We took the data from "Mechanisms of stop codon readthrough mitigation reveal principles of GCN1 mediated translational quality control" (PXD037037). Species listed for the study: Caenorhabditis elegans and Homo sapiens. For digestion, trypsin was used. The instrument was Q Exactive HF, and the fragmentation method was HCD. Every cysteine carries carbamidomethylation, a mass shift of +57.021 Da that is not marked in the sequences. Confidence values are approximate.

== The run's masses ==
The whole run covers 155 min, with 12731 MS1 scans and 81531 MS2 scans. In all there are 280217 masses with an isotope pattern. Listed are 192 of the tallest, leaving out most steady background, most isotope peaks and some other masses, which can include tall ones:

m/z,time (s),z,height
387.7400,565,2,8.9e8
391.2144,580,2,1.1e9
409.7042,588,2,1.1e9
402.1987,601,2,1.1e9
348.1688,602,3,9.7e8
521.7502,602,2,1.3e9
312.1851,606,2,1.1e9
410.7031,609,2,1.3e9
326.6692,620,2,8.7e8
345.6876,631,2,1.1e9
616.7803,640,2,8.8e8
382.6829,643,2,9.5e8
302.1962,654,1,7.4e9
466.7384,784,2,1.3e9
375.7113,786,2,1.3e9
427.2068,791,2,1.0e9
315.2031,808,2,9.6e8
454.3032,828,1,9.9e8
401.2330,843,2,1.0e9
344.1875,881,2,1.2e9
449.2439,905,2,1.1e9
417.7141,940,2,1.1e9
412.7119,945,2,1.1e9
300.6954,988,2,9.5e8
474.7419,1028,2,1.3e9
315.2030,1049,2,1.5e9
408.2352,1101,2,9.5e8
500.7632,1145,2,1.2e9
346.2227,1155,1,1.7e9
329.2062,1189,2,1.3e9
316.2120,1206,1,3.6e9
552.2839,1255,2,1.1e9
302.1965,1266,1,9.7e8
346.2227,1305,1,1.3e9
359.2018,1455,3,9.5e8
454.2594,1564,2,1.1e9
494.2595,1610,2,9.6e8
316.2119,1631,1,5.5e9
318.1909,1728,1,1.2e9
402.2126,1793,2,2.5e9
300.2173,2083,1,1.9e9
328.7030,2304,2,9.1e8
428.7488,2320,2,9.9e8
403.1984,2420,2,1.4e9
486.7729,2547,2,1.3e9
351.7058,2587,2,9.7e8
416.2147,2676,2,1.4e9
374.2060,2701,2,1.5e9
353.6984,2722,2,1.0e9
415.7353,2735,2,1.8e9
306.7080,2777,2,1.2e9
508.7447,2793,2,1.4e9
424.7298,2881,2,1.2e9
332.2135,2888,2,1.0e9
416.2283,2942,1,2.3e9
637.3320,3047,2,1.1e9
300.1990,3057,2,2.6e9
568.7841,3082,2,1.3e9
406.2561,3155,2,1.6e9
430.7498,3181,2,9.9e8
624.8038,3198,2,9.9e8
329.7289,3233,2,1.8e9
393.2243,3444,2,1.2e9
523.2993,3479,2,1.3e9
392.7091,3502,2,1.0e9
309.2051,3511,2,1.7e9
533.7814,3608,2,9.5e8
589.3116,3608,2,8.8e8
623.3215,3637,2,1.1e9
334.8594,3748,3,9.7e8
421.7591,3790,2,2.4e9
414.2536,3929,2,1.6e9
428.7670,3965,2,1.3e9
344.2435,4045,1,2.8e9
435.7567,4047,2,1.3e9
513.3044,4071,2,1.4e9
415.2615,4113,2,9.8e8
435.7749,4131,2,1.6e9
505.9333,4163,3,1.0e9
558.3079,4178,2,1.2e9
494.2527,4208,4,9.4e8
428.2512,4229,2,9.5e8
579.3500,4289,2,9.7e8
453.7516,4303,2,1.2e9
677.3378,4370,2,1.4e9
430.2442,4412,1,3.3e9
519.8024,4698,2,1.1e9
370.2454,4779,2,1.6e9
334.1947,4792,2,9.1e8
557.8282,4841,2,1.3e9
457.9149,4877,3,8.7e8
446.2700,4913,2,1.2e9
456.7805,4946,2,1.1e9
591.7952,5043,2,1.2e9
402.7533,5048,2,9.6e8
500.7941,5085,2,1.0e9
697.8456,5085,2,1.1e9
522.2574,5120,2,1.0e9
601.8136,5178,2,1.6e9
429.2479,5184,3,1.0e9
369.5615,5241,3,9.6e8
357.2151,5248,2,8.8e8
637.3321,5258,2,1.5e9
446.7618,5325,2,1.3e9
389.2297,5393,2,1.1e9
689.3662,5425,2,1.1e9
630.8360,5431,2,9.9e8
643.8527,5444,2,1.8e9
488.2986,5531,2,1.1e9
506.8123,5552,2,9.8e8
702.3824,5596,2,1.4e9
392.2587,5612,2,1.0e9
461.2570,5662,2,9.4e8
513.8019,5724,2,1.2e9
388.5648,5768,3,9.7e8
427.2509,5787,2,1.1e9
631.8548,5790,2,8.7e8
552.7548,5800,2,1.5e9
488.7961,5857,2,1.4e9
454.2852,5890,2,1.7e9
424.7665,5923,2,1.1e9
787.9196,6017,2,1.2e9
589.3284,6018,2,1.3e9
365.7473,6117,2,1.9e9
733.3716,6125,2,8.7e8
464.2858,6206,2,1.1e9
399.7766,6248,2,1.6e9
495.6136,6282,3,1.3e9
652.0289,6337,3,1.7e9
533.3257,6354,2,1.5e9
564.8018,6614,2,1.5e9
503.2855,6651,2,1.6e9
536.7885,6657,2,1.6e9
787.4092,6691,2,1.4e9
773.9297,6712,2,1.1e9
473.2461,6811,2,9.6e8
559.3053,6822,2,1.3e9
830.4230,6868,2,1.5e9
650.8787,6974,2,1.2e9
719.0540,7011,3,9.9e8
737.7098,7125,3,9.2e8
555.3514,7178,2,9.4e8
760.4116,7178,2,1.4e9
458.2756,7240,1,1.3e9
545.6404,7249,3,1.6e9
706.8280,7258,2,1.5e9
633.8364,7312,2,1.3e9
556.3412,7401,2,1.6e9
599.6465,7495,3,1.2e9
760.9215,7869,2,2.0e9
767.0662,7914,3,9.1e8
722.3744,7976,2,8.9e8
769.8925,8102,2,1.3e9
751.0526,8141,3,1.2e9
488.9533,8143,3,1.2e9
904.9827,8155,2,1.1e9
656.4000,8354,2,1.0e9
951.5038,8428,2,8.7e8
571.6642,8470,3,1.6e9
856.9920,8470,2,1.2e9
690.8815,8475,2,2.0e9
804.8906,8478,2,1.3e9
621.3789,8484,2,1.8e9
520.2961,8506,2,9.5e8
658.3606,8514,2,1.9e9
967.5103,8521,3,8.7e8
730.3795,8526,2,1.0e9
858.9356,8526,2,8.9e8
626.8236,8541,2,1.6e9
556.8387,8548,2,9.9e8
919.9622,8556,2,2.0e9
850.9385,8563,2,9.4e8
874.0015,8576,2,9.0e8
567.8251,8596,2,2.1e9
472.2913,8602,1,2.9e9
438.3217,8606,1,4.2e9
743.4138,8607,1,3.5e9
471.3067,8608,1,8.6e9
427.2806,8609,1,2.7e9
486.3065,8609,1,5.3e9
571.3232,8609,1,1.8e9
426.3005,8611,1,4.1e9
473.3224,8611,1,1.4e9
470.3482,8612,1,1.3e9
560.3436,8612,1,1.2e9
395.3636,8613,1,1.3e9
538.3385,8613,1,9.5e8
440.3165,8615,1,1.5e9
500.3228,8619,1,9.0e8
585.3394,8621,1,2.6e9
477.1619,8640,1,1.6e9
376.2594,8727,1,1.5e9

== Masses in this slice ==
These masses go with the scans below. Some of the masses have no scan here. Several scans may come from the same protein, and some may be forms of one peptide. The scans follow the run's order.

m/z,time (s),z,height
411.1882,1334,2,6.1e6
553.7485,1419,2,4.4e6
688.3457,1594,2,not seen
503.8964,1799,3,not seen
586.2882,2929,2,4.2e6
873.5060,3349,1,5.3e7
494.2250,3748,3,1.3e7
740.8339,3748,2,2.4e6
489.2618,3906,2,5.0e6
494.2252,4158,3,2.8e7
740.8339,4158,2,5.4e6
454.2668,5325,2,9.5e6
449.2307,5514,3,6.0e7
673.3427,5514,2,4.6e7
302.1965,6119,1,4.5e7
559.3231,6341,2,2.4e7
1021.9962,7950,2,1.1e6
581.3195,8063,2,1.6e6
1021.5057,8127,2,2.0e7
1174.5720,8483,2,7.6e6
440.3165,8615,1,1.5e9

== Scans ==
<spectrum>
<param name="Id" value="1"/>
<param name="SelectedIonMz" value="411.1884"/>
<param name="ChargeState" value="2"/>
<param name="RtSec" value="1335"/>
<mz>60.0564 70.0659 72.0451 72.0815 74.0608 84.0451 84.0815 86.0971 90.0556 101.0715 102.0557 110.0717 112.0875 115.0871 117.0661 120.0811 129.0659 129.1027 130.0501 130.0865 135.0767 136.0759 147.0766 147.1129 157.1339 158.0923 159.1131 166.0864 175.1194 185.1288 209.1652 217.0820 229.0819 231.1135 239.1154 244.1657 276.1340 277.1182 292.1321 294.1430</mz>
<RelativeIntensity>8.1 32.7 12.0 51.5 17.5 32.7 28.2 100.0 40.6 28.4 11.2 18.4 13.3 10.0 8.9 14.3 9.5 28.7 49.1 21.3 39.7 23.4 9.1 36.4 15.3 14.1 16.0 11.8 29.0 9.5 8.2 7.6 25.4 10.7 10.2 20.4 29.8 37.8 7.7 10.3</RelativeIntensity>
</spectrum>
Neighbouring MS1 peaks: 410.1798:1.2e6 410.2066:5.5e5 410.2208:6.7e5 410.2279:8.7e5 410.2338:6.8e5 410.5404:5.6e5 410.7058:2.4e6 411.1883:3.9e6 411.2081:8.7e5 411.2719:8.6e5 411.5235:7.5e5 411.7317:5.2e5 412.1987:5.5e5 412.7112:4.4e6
Best match: no reliable match

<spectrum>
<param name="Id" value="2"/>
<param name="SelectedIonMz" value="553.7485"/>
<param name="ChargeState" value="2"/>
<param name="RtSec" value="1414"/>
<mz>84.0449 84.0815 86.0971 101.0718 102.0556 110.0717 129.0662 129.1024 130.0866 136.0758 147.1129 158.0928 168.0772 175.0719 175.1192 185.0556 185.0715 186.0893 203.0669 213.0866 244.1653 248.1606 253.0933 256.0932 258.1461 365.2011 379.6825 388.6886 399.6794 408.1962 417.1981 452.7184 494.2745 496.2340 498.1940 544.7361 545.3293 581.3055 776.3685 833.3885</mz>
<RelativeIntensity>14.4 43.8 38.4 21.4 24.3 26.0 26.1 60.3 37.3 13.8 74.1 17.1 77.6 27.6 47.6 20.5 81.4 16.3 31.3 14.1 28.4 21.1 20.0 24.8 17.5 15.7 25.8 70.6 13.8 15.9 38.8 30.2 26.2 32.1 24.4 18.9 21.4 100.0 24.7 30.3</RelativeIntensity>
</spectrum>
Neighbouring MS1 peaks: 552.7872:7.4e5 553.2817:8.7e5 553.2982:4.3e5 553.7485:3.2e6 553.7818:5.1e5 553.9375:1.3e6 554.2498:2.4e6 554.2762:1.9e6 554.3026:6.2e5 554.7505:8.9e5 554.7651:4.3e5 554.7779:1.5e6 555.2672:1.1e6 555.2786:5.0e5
Best match: no peptide assigned

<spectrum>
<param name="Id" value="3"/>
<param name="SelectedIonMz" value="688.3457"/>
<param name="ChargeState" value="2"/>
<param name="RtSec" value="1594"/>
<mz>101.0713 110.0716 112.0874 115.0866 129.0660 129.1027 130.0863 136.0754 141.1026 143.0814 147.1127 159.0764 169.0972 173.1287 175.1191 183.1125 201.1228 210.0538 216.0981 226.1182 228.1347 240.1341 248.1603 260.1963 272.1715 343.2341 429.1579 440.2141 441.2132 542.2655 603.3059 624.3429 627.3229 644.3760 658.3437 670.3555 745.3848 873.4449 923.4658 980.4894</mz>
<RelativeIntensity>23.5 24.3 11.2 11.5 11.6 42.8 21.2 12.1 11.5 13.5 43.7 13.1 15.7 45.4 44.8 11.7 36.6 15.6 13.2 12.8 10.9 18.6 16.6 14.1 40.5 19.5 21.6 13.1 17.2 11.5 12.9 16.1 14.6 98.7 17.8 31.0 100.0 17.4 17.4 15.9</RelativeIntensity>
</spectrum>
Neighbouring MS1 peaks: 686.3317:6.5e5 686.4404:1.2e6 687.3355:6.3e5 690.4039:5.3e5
Best match: LSSSQQPSTSTPR
Probability correct: 0.80
Alternatives: none of these (prob. 0.20)
Source protein: Poly(A) RNA polymerase gld-4 (gld-4, G5EFL0), if the peptide is right
Peak annotations: y1+ 175.1191 | y2+ 272.1715 | y7+ 745.3848 | y8+ 873.4449 | b2+ 201.1228 | b2-H2O+ 183.1125 | a2+ 173.1287 | int. SQQP 441.2132 | imm. Q 101.0713 | imm. R-NH3 112.0874

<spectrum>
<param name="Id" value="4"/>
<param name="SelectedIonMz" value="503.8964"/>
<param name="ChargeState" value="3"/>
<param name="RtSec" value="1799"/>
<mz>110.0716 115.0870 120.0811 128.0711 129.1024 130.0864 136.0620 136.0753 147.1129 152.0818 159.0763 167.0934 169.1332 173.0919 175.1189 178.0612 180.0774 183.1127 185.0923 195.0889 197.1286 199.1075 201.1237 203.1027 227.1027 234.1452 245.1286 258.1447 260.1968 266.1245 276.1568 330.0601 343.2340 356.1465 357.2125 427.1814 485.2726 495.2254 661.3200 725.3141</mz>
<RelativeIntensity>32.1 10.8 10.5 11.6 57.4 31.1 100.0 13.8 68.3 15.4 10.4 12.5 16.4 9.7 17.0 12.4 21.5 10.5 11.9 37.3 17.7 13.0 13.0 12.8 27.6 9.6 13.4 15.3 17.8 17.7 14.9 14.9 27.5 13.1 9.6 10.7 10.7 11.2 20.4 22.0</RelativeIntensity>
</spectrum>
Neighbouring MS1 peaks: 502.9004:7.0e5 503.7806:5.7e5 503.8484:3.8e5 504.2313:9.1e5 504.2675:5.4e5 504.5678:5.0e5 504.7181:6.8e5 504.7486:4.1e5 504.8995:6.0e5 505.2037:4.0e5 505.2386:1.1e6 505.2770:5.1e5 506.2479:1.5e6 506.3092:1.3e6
Best match: PEEATSAVTEM[+15.9949]NSK
Probability correct: 0.99
Source protein: Polyadenylate-binding protein (Q17350)
Peak annotations: y1+ 147.1129 | y2+ 234.1452 | y4+ 495.2254 | y6+ 725.3141 | b2+ 227.1027 | b3+ 356.1465 | b4+ 427.1814 | y1-H2O+ 129.1024 | y1-NH3+ 130.0864 | y6-CH4SO+ 661.3200 | a2+ 199.1075 | int. SAV 258.1447

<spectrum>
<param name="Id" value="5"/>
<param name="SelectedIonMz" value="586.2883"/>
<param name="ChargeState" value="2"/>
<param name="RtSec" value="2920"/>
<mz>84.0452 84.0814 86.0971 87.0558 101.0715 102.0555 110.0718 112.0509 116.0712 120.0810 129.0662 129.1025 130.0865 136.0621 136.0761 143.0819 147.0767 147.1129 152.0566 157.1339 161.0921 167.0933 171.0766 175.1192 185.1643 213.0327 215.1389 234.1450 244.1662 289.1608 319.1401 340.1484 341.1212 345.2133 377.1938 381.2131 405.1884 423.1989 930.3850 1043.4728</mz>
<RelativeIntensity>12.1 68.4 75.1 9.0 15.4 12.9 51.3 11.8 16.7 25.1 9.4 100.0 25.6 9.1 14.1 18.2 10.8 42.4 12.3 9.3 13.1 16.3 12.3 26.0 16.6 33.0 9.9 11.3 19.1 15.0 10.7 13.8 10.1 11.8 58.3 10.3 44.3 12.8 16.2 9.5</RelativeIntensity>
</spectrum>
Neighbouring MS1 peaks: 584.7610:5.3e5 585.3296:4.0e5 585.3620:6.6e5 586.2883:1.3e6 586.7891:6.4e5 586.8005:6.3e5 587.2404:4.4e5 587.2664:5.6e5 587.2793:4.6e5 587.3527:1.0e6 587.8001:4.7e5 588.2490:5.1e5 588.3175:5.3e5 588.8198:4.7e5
Best match: KLTMDSDFSK
Probability correct: 0.99
Source protein: Acyl carrier protein (ndab-1, Q9U241)
Peak annotations: y1+ 147.1129 | y2+ 234.1450 | y3+ 381.2131 | y8+ 930.3850 | y9+ 1043.4728 | y1-H2O+ 129.1025 | y1-NH3+ 130.0865 | imm. K-NH3 84.0814 | imm. L/I 86.0971 | imm. F 120.0810

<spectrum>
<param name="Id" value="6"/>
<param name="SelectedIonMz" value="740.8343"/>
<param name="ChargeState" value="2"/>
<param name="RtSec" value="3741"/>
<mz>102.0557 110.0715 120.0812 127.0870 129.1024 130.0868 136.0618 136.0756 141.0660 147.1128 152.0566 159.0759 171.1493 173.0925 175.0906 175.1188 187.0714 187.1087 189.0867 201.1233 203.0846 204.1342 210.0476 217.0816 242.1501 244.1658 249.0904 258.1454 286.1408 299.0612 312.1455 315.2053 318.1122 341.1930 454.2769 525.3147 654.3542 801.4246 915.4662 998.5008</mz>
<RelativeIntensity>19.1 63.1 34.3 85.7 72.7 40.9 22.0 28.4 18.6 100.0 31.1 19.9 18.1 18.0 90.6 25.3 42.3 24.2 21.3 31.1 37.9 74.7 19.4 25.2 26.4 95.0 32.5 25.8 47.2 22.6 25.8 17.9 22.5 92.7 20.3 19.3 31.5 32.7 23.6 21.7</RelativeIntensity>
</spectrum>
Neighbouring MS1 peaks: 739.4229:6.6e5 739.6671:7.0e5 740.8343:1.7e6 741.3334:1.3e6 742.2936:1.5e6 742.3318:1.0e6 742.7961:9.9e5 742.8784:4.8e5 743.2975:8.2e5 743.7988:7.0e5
Best match: AMDTM[+15.9949]NFEALHGK
Probability correct: 0.99
Source protein: Polyadenylate-binding protein (Q17350)
Peak annotations: y1+ 147.1128 | y2+ 204.1342 | y3+ 341.1930 | y4+ 454.2769 | y5+ 525.3147 | y6+ 654.3542 | y7+ 801.4246 | y8+ 915.4662 | b2+ 203.0846 | b3+ 318.1122 | y1-H2O+ 129.1024 | y1-NH3+ 130.0868 | y2-NH3+ 187.1087 | y9-CH4SO+ 998.5008 | a2+ 175.0906 | int. DT-CO 189.0867 | int. DT 217.0816 | int. TM[+15.9949] 249.0904 | imm. E 102.0557 | imm. H 110.0715 | imm. F 120.0812

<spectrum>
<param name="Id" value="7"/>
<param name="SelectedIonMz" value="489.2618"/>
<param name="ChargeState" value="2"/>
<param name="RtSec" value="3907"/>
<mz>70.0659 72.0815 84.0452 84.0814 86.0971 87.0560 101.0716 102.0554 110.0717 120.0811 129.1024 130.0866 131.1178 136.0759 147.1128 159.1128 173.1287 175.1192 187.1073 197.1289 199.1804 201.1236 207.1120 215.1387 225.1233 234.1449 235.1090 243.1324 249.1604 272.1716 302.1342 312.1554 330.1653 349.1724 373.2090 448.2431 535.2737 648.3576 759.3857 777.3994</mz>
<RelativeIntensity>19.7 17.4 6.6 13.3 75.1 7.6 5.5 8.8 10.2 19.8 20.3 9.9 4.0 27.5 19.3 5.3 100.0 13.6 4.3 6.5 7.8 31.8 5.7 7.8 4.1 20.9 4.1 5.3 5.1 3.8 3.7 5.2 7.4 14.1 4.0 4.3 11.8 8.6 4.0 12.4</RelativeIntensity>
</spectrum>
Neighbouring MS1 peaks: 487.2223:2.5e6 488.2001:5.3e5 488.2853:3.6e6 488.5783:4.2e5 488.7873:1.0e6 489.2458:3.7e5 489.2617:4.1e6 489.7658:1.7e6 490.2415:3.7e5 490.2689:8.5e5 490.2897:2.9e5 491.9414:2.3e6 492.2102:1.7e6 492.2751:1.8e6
Best match: SLELSVDSK
Probability correct: 0.99
Source protein: Acyl-CoA dehydrogenase family member 9, mitochondrial (acdh-13, H2KYN3)
Peak annotations: y1+ 147.1128 | y2+ 234.1449 | y3+ 349.1724 | y4+ 448.2431 | y5+ 535.2737 | y6+ 648.3576 | y7+ 777.3994 | b2+ 201.1236 | b3+ 330.1653 | y1-H2O+ 129.1024 | y1-NH3+ 130.0866 | y7-H2O+ 759.3857 | b3-H2O+ 312.1554 | a2+ 173.1287 | int. SV-CO 159.1128 | int. SV 187.1073 | int. LE-CO 215.1387 | int. LE-H2O 225.1233 | int. LE 243.1324 | int. SVD 302.1342 | imm. V 72.0815 | imm. E-H2O 84.0452 | imm. K-NH3 84.0814 | imm. L/I 86.0971 | imm. E 102.0554

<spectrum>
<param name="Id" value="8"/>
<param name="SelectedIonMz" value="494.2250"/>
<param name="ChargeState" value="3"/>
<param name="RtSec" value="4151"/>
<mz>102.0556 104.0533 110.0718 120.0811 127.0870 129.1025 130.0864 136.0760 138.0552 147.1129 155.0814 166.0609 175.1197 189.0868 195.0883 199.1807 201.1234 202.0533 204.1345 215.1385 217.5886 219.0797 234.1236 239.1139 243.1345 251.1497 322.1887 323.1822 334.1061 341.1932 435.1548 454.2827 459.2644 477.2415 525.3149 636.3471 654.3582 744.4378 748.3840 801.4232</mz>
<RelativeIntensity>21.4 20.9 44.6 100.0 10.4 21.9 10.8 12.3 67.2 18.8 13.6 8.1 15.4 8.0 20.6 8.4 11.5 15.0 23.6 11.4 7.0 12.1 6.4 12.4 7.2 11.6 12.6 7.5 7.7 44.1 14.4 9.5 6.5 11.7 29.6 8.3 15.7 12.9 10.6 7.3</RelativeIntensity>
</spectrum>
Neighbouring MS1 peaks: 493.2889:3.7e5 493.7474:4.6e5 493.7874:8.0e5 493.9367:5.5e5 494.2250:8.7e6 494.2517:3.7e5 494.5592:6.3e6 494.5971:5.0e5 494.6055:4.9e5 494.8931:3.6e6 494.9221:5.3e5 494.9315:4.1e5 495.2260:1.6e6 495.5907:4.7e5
Same neutral mass as scan 6, in a different charge state, but 7 min later. A modification may sit on another residue here, which would move the fragments between the two sites. The peaks in common include that scan's y1+, y2+, y3+, y4+, y5+, y6+ and y7+.
Best match: AM[+15.9949]DTMNFEALHGK
Probability correct: 0.99
Source protein: Polyadenylate-binding protein (Q17350)
Peak annotations: y1+ 147.1129 | y2+ 204.1345 | y3+ 341.1932 | y4+ 454.2827 | y5+ 525.3149 | y6+ 654.3582 | y7+ 801.4232 | b2+ 219.0797 | b3+ 334.1061 | b4+ 435.1548 | y1-H2O+ 129.1025 | y1-NH3+ 130.0864 | y3-H2O+ 323.1822 | y6-H2O+ 636.3471 | b2-CH4SO+ 155.0814 | int. HG 195.0883 | int. LH 251.1497 | int. ALH 322.1887 | imm. E 102.0556 | imm. M 104.0533 | imm. H 110.0718 | imm. F 120.0811

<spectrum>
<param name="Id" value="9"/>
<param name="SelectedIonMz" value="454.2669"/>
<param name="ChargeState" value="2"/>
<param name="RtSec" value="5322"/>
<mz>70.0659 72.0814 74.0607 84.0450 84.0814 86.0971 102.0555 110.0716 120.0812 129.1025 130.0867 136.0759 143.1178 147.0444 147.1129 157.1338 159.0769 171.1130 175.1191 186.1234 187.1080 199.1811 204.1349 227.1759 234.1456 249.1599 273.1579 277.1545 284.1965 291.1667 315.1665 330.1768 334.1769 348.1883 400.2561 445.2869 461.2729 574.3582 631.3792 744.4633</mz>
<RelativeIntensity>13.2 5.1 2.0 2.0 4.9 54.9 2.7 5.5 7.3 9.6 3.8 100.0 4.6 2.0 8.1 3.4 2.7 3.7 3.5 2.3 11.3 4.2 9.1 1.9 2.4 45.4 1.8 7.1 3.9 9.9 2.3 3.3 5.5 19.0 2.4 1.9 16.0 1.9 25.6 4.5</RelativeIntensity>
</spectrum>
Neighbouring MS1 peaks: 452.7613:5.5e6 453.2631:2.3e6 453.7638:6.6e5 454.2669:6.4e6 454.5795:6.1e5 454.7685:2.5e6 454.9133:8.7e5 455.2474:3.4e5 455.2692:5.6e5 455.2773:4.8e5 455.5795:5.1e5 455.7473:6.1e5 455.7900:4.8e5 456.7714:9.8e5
Best match: YLGILGSGK
Probability correct: 0.99
Source protein: Acyl-CoA dehydrogenase family member 9, mitochondrial (acdh-13, H2KYN3)
Peak annotations: y1+ 147.1129 | y2+ 204.1349 | y3+ 291.1667 | y4+ 348.1883 | y5+ 461.2729 | y6+ 574.3582 | y7+ 631.3792 | y8+ 744.4633 | b2+ 277.1545 | b3+ 334.1769 | y1-H2O+ 129.1025 | y1-NH3+ 130.0867 | y2-H2O+ 186.1234 | y2-NH3+ 187.1080 | y3-H2O+ 273.1579 | y4-H2O+ 330.1768 | a2+ 249.1599 | int. LG-CO 143.1178 | int. LG 171.1130 | int. IL-CO 199.1811 | int. IL 227.1759 | int. LGI 284.1965 | int. LGSG 315.1665 | imm. K-NH3 84.0814 | imm. L/I 86.0971 | imm. Y 136.0759

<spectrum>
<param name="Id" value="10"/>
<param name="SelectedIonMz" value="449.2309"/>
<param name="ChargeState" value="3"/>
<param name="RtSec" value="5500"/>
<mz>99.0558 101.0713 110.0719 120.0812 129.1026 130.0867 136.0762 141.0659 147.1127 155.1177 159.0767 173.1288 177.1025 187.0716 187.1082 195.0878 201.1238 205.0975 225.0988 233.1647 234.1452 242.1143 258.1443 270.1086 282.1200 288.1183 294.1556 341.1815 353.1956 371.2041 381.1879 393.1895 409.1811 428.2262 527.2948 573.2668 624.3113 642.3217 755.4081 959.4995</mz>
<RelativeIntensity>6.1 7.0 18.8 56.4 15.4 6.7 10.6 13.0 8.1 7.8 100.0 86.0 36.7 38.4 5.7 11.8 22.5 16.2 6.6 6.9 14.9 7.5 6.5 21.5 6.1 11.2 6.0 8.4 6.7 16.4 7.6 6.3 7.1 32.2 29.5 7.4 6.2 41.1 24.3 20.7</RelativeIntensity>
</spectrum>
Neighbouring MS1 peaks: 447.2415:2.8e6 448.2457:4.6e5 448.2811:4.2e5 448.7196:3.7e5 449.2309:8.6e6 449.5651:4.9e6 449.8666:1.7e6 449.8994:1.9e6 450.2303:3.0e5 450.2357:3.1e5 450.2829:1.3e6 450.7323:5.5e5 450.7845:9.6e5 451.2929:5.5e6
Best match: DATVGFLDVGHSK
Probability correct: 0.99
Source protein: Cytochrome b5 heme-binding domain-containing protein (cytb-5.2, O01816)
Peak annotations: y1+ 147.1127 | y2+ 234.1452 | y3+ 371.2041 | y4+ 428.2262 | y5+ 527.2948 | y6+ 642.3217 | y7+ 755.4081 | y9+ 959.4995 | b2+ 187.0716 | b3+ 288.1183 | y1-H2O+ 129.1026 | y1-NH3+ 130.0867 | y3-H2O+ 353.1956 | y3-H2O++ 177.1025 | y6-H2O+ 624.3113 | b3-H2O+ 270.1086 | b6-H2O+ 573.2668 | a2+ 159.0767 | int. TV-CO 173.1288 | int. GH 195.0878 | int. TV 201.1238 | int. GF 205.0975 | int. HS 225.0988 | int. TVG 258.1443 | int. GHS 282.1200 | int. VGH 294.1556 | int. VGHS 381.1879 | int. DVGH 409.1811 | imm. H 110.0719 | imm. F 120.0812

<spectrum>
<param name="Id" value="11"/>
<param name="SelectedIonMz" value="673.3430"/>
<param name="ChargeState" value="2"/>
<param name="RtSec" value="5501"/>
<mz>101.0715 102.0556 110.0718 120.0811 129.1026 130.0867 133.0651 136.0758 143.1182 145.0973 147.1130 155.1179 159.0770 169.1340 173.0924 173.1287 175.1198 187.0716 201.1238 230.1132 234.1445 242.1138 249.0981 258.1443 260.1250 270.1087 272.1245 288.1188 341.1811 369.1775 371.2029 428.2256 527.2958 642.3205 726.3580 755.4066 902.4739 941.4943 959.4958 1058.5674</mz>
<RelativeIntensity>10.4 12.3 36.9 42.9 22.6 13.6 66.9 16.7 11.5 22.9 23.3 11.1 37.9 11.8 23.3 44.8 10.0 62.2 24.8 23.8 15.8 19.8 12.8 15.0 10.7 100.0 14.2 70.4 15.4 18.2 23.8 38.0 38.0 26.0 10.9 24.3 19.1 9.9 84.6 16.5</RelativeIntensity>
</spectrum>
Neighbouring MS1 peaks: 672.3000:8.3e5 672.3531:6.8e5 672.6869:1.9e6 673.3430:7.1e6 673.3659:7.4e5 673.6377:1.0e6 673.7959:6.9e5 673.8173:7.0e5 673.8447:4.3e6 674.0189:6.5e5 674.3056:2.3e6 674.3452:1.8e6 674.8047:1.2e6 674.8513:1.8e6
The same neutral mass as scan 10, in a different charge state and at about the same time. Shared peaks include scan 10's y1+, y2+, y3+, y4+, y5+, y6+, y7+ and y9+.
Best match: DATVGFLDVGHSK
Probability correct: 0.99
Source protein: Cytochrome b5 heme-binding domain-containing protein (cytb-5.2, O01816)
Peak annotations: y1+ 147.1130 | y2+ 234.1445 | y3+ 371.2029 | y4+ 428.2256 | y5+ 527.2958 | y6+ 642.3205 | y7+ 755.4066 | y8+ 902.4739 | y9+ 959.4958 | y10+ 1058.5674 | b2+ 187.0716 | b3+ 288.1188 | y1-H2O+ 129.1026 | y1-NH3+ 130.0867 | b3-H2O+ 270.1087 | b4-H2O+ 369.1775 | a2+ 159.0770 | a3+ 260.1250 | int. AT-CO 145.0973 | int. AT 173.0924 | int. TV-CO 173.1287 | int. TV 201.1238 | int. TVG 258.1443 | int. DVG 272.1245 | imm. H 110.0718 | imm. F 120.0811

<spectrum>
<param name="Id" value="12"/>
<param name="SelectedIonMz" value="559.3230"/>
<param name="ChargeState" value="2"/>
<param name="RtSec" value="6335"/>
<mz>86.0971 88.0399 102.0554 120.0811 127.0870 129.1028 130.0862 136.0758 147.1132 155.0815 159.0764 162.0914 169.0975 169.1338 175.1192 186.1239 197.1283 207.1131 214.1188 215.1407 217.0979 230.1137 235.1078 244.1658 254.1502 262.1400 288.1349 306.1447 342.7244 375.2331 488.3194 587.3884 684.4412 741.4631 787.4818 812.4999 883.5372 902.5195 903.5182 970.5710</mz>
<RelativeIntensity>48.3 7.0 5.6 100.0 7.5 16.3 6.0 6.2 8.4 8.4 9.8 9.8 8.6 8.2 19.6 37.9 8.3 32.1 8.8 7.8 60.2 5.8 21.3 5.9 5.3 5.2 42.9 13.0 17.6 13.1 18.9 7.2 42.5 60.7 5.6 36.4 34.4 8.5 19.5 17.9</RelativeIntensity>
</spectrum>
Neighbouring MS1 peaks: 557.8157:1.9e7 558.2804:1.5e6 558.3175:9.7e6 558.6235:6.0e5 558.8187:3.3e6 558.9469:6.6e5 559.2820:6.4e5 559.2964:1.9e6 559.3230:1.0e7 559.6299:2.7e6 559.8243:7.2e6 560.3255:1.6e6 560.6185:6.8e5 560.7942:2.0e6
Best match: FSAAGPVLSIR
Probability correct: 0.99
Source protein: Polyadenylate-binding protein (Q17350)
Peak annotations: y1+ 175.1192 | y3+ 375.2331 | y4+ 488.3194 | y5+ 587.3884 | y6+ 684.4412 | y6++ 342.7244 | y7+ 741.4631 | y8+ 812.4999 | y9+ 883.5372 | y10+ 970.5710 | b2+ 235.1078 | b3+ 306.1447 | b2-H2O+ 217.0979 | b3-H2O+ 288.1349 | a2+ 207.1131 | int. GP-CO 127.0870 | int. GP 155.0815 | int. SA 159.0764 | int. PV-CO 169.1338 | int. PV 197.1283 | int. SAA 230.1137 | int. GPV 254.1502 | imm. L/I 86.0971 | imm. F 120.0811

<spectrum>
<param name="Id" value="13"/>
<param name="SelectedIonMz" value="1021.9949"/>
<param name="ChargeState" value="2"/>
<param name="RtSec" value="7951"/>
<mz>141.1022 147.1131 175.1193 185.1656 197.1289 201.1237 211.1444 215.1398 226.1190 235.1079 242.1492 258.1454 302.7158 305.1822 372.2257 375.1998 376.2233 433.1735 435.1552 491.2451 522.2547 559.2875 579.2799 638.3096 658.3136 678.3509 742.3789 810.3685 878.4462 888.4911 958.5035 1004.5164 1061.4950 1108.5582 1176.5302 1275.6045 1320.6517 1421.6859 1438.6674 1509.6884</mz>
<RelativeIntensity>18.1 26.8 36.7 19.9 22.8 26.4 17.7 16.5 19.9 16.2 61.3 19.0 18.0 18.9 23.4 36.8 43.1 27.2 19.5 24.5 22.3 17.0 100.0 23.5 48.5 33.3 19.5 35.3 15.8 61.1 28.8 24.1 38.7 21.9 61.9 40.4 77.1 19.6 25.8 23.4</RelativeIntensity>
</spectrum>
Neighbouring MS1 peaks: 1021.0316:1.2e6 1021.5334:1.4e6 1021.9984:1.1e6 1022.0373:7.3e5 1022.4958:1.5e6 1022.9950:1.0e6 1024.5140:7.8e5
Best match: LSLGYAYVN[+0.9840]FQQPADAER
Probability correct: 0.98
Source protein: Polyadenylate-binding protein (Q17350)
Peak annotations: y1+ 175.1193 | y3+ 375.1998 | y6+ 658.3136 | y9+ 1061.4950 | y10+ 1176.5302 | y11+ 1275.6045 | y11++ 638.3096 | y12+ 1438.6674 | y13+ 1509.6884 | b2+ 201.1237 | y9-H2O++ 522.2547 | int. SLG 258.1454

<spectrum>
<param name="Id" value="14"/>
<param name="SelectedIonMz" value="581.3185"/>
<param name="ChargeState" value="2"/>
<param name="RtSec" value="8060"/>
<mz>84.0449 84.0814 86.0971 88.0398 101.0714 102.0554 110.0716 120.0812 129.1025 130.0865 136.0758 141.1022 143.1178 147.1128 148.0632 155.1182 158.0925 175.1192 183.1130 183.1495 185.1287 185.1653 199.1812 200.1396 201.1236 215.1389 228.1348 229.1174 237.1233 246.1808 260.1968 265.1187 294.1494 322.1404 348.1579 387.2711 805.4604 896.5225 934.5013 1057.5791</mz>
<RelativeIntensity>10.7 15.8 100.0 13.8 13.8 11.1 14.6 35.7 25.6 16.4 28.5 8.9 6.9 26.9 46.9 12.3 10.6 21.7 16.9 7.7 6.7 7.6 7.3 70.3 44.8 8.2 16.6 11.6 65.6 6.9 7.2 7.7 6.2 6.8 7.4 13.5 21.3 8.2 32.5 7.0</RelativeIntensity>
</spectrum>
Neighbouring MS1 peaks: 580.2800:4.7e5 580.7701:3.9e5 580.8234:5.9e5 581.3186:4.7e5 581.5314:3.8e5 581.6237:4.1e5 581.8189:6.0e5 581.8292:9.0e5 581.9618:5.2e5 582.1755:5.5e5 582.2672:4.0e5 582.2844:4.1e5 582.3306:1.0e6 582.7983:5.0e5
Best match: NIEGFVDVLR
Probability correct: 0.90
Source protein: Acyl-CoA dehydrogenase family member 9, mitochondrial (acdh-13, H2KYN3)
Peak annotations: y1+ 175.1192 | y3+ 387.2711 | y7+ 805.4604 | y8+ 934.5013 | b2+ 228.1348 | y1-NH3+ 158.0925 | a2+ 200.1396 | imm. E-H2O 84.0449 | imm. L/I 86.0971 | imm. D 88.0398 | imm. E 102.0554 | imm. F 120.0812

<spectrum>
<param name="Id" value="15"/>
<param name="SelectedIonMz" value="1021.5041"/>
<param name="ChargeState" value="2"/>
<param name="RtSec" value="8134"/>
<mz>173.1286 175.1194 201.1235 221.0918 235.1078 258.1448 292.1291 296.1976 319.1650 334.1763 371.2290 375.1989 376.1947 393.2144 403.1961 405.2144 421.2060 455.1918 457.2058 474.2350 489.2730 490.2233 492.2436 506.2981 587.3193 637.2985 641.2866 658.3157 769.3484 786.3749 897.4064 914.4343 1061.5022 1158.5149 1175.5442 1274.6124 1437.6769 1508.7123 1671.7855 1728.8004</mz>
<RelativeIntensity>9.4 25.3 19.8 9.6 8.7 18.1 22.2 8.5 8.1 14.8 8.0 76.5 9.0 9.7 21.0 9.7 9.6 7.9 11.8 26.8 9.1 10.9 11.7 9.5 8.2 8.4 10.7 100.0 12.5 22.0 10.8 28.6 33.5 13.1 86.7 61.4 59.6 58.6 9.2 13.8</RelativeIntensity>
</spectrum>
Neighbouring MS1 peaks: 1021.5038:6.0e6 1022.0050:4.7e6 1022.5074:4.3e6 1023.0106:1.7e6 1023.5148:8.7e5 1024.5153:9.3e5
Relative to scan 13, this peptide measures about 0.98 Da lighter. The peaks in common include scan 13's b2+, y1+, y3+, y6+ and y9+. Shifted by that mass: scan 13's y10+ to 1175.5442, y11+ to 1274.6124, y12+ to 1437.6769, y13+ to 1508.7123.
Best match: LSLGYAYVNFQQPADAER
Probability correct: 0.99
Source protein: Polyadenylate-binding protein (Q17350)
Peak annotations: y1+ 175.1194 | y3+ 375.1989 | y4+ 490.2233 | y6+ 658.3157 | y7+ 786.3749 | y8+ 914.4343 | y9+ 1061.5022 | y10+ 1175.5442 | y11+ 1274.6124 | y12+ 1437.6769 | y13+ 1508.7123 | y14+ 1671.7855 | y15+ 1728.8004 | b2+ 201.1235 | b4+ 371.2290 | y6-NH3+ 641.2866 | y7-NH3+ 769.3484 | y8-NH3+ 897.4064 | y10-NH3+ 1158.5149 | b3-H2O+ 296.1976 | b6-H2O+ 587.3193 | a2+ 173.1286 | int. GY 221.0918 | int. YA 235.1078 | int. SLG 258.1448 | int. GYA 292.1291 | int. LGY 334.1763 | int. LGYA 405.2144 | int. SLGY 421.2060 | int. GYAY 455.1918

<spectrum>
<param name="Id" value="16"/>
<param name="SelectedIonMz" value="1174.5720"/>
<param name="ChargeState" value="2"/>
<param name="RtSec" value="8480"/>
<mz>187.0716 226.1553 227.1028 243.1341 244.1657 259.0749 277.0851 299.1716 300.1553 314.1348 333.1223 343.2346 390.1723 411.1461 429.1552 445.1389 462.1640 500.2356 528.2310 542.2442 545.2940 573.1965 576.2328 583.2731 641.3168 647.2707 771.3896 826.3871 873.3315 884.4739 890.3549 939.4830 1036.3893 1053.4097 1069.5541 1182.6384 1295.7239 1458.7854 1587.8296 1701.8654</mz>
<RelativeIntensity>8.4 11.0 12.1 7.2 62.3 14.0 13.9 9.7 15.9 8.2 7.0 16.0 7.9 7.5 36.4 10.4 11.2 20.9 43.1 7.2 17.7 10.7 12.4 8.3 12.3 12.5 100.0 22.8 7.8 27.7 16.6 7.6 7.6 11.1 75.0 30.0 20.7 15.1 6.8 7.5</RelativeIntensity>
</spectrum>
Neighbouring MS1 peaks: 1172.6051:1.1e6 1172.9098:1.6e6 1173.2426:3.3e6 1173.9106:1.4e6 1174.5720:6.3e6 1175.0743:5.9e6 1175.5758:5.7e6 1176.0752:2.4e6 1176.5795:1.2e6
Best match: DAIEM[+15.9949]ANEYLIGQLPESDVPK
Probability correct: 0.99
Source protein: Cytochrome b5 heme-binding domain-containing protein (cytb-5.2, O01816)
Peak annotations: y2+ 244.1657 | y3+ 343.2346 | y5+ 545.2940 | y7+ 771.3896 | y8+ 884.4739 | y10+ 1069.5541 | y11+ 1182.6384 | y12+ 1295.7239 | y13+ 1458.7854 | y14+ 1587.8296 | y15+ 1701.8654 | b2+ 187.0716 | b3+ 300.1553 | b5+ 576.2328 | b6+ 647.2707 | b8+ 890.3549 | y2-H2O+ 226.1553 | b6-CH4SO+ 583.2731 | b8-NH3+ 873.3315 | b9-NH3+ 1036.3893 | int. PE 227.1028 | int. IE 243.1341 | int. EM[+15.9949]-H2O 259.0749 | int. EM[+15.9949] 277.0851 | int. IGQ 299.1716 | int. PES 314.1348 | int. M[+15.9949]AN 333.1223 | int. IEM[+15.9949] 390.1723 | int. EM[+15.9949]AN 462.1640 | int. PESDV 528.2310

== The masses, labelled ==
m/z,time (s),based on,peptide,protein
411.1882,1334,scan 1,unknown,-
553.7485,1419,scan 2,unknown,-
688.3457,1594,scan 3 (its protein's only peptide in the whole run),LSSSQQPSTSTPR (uncertain),"gld-4, if the peptide is right (rests on one peptide)"
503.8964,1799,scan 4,PEEATSAVTEM[+15.9949]NSK,Polyadenylate-binding protein (Q17350)
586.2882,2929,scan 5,KLTMDSDFSK,ndab-1
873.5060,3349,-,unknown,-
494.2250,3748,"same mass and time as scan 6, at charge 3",AMDTM[+15.9949]NFEALHGK,Polyadenylate-binding protein (Q17350)
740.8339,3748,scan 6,AMDTM[+15.9949]NFEALHGK,Polyadenylate-binding protein (Q17350)
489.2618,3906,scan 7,SLELSVDSK,acdh-13
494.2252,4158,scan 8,AM[+15.9949]DTMNFEALHGK,Polyadenylate-binding protein (Q17350)
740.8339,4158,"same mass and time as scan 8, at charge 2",AM[+15.9949]DTMNFEALHGK,Polyadenylate-binding protein (Q17350)
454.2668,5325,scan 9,YLGILGSGK,acdh-13
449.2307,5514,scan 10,DATVGFLDVGHSK,cytb-5.2
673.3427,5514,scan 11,DATVGFLDVGHSK,cytb-5.2
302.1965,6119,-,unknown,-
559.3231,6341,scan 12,FSAAGPVLSIR,Polyadenylate-binding protein (Q17350)
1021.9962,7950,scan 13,LSLGYAYVN[+0.9840]FQQPADAER,Polyadenylate-binding protein (Q17350)
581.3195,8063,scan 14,NIEGFVDVLR,acdh-13
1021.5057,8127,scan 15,LSLGYAYVNFQQPADAER,Polyadenylate-binding protein (Q17350)
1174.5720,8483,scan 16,DAIEM[+15.9949]ANEYLIGQLPESDVPK,cytb-5.2
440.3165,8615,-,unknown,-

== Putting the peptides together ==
- Scans 4, 6, 8, 12, 13 and 15: 4 peptides of Polyadenylate-binding protein (Q17350). These scans cover residues 52-62, 71-101 and 367-380 of its 646 residues.
- Scans 7, 9 and 14: 3 peptides of Acyl-CoA dehydrogenase family member 9, mitochondrial (acdh-13, H2KYN3). These scans cover residues 80-89, 91-99 and 178-186 of its 617 residues.
- Scans 10, 11 and 16: 2 peptides of Cytochrome b5 heme-binding domain-containing protein (cytb-5.2, O01816). These scans cover residues 56-89 of its 141 residues.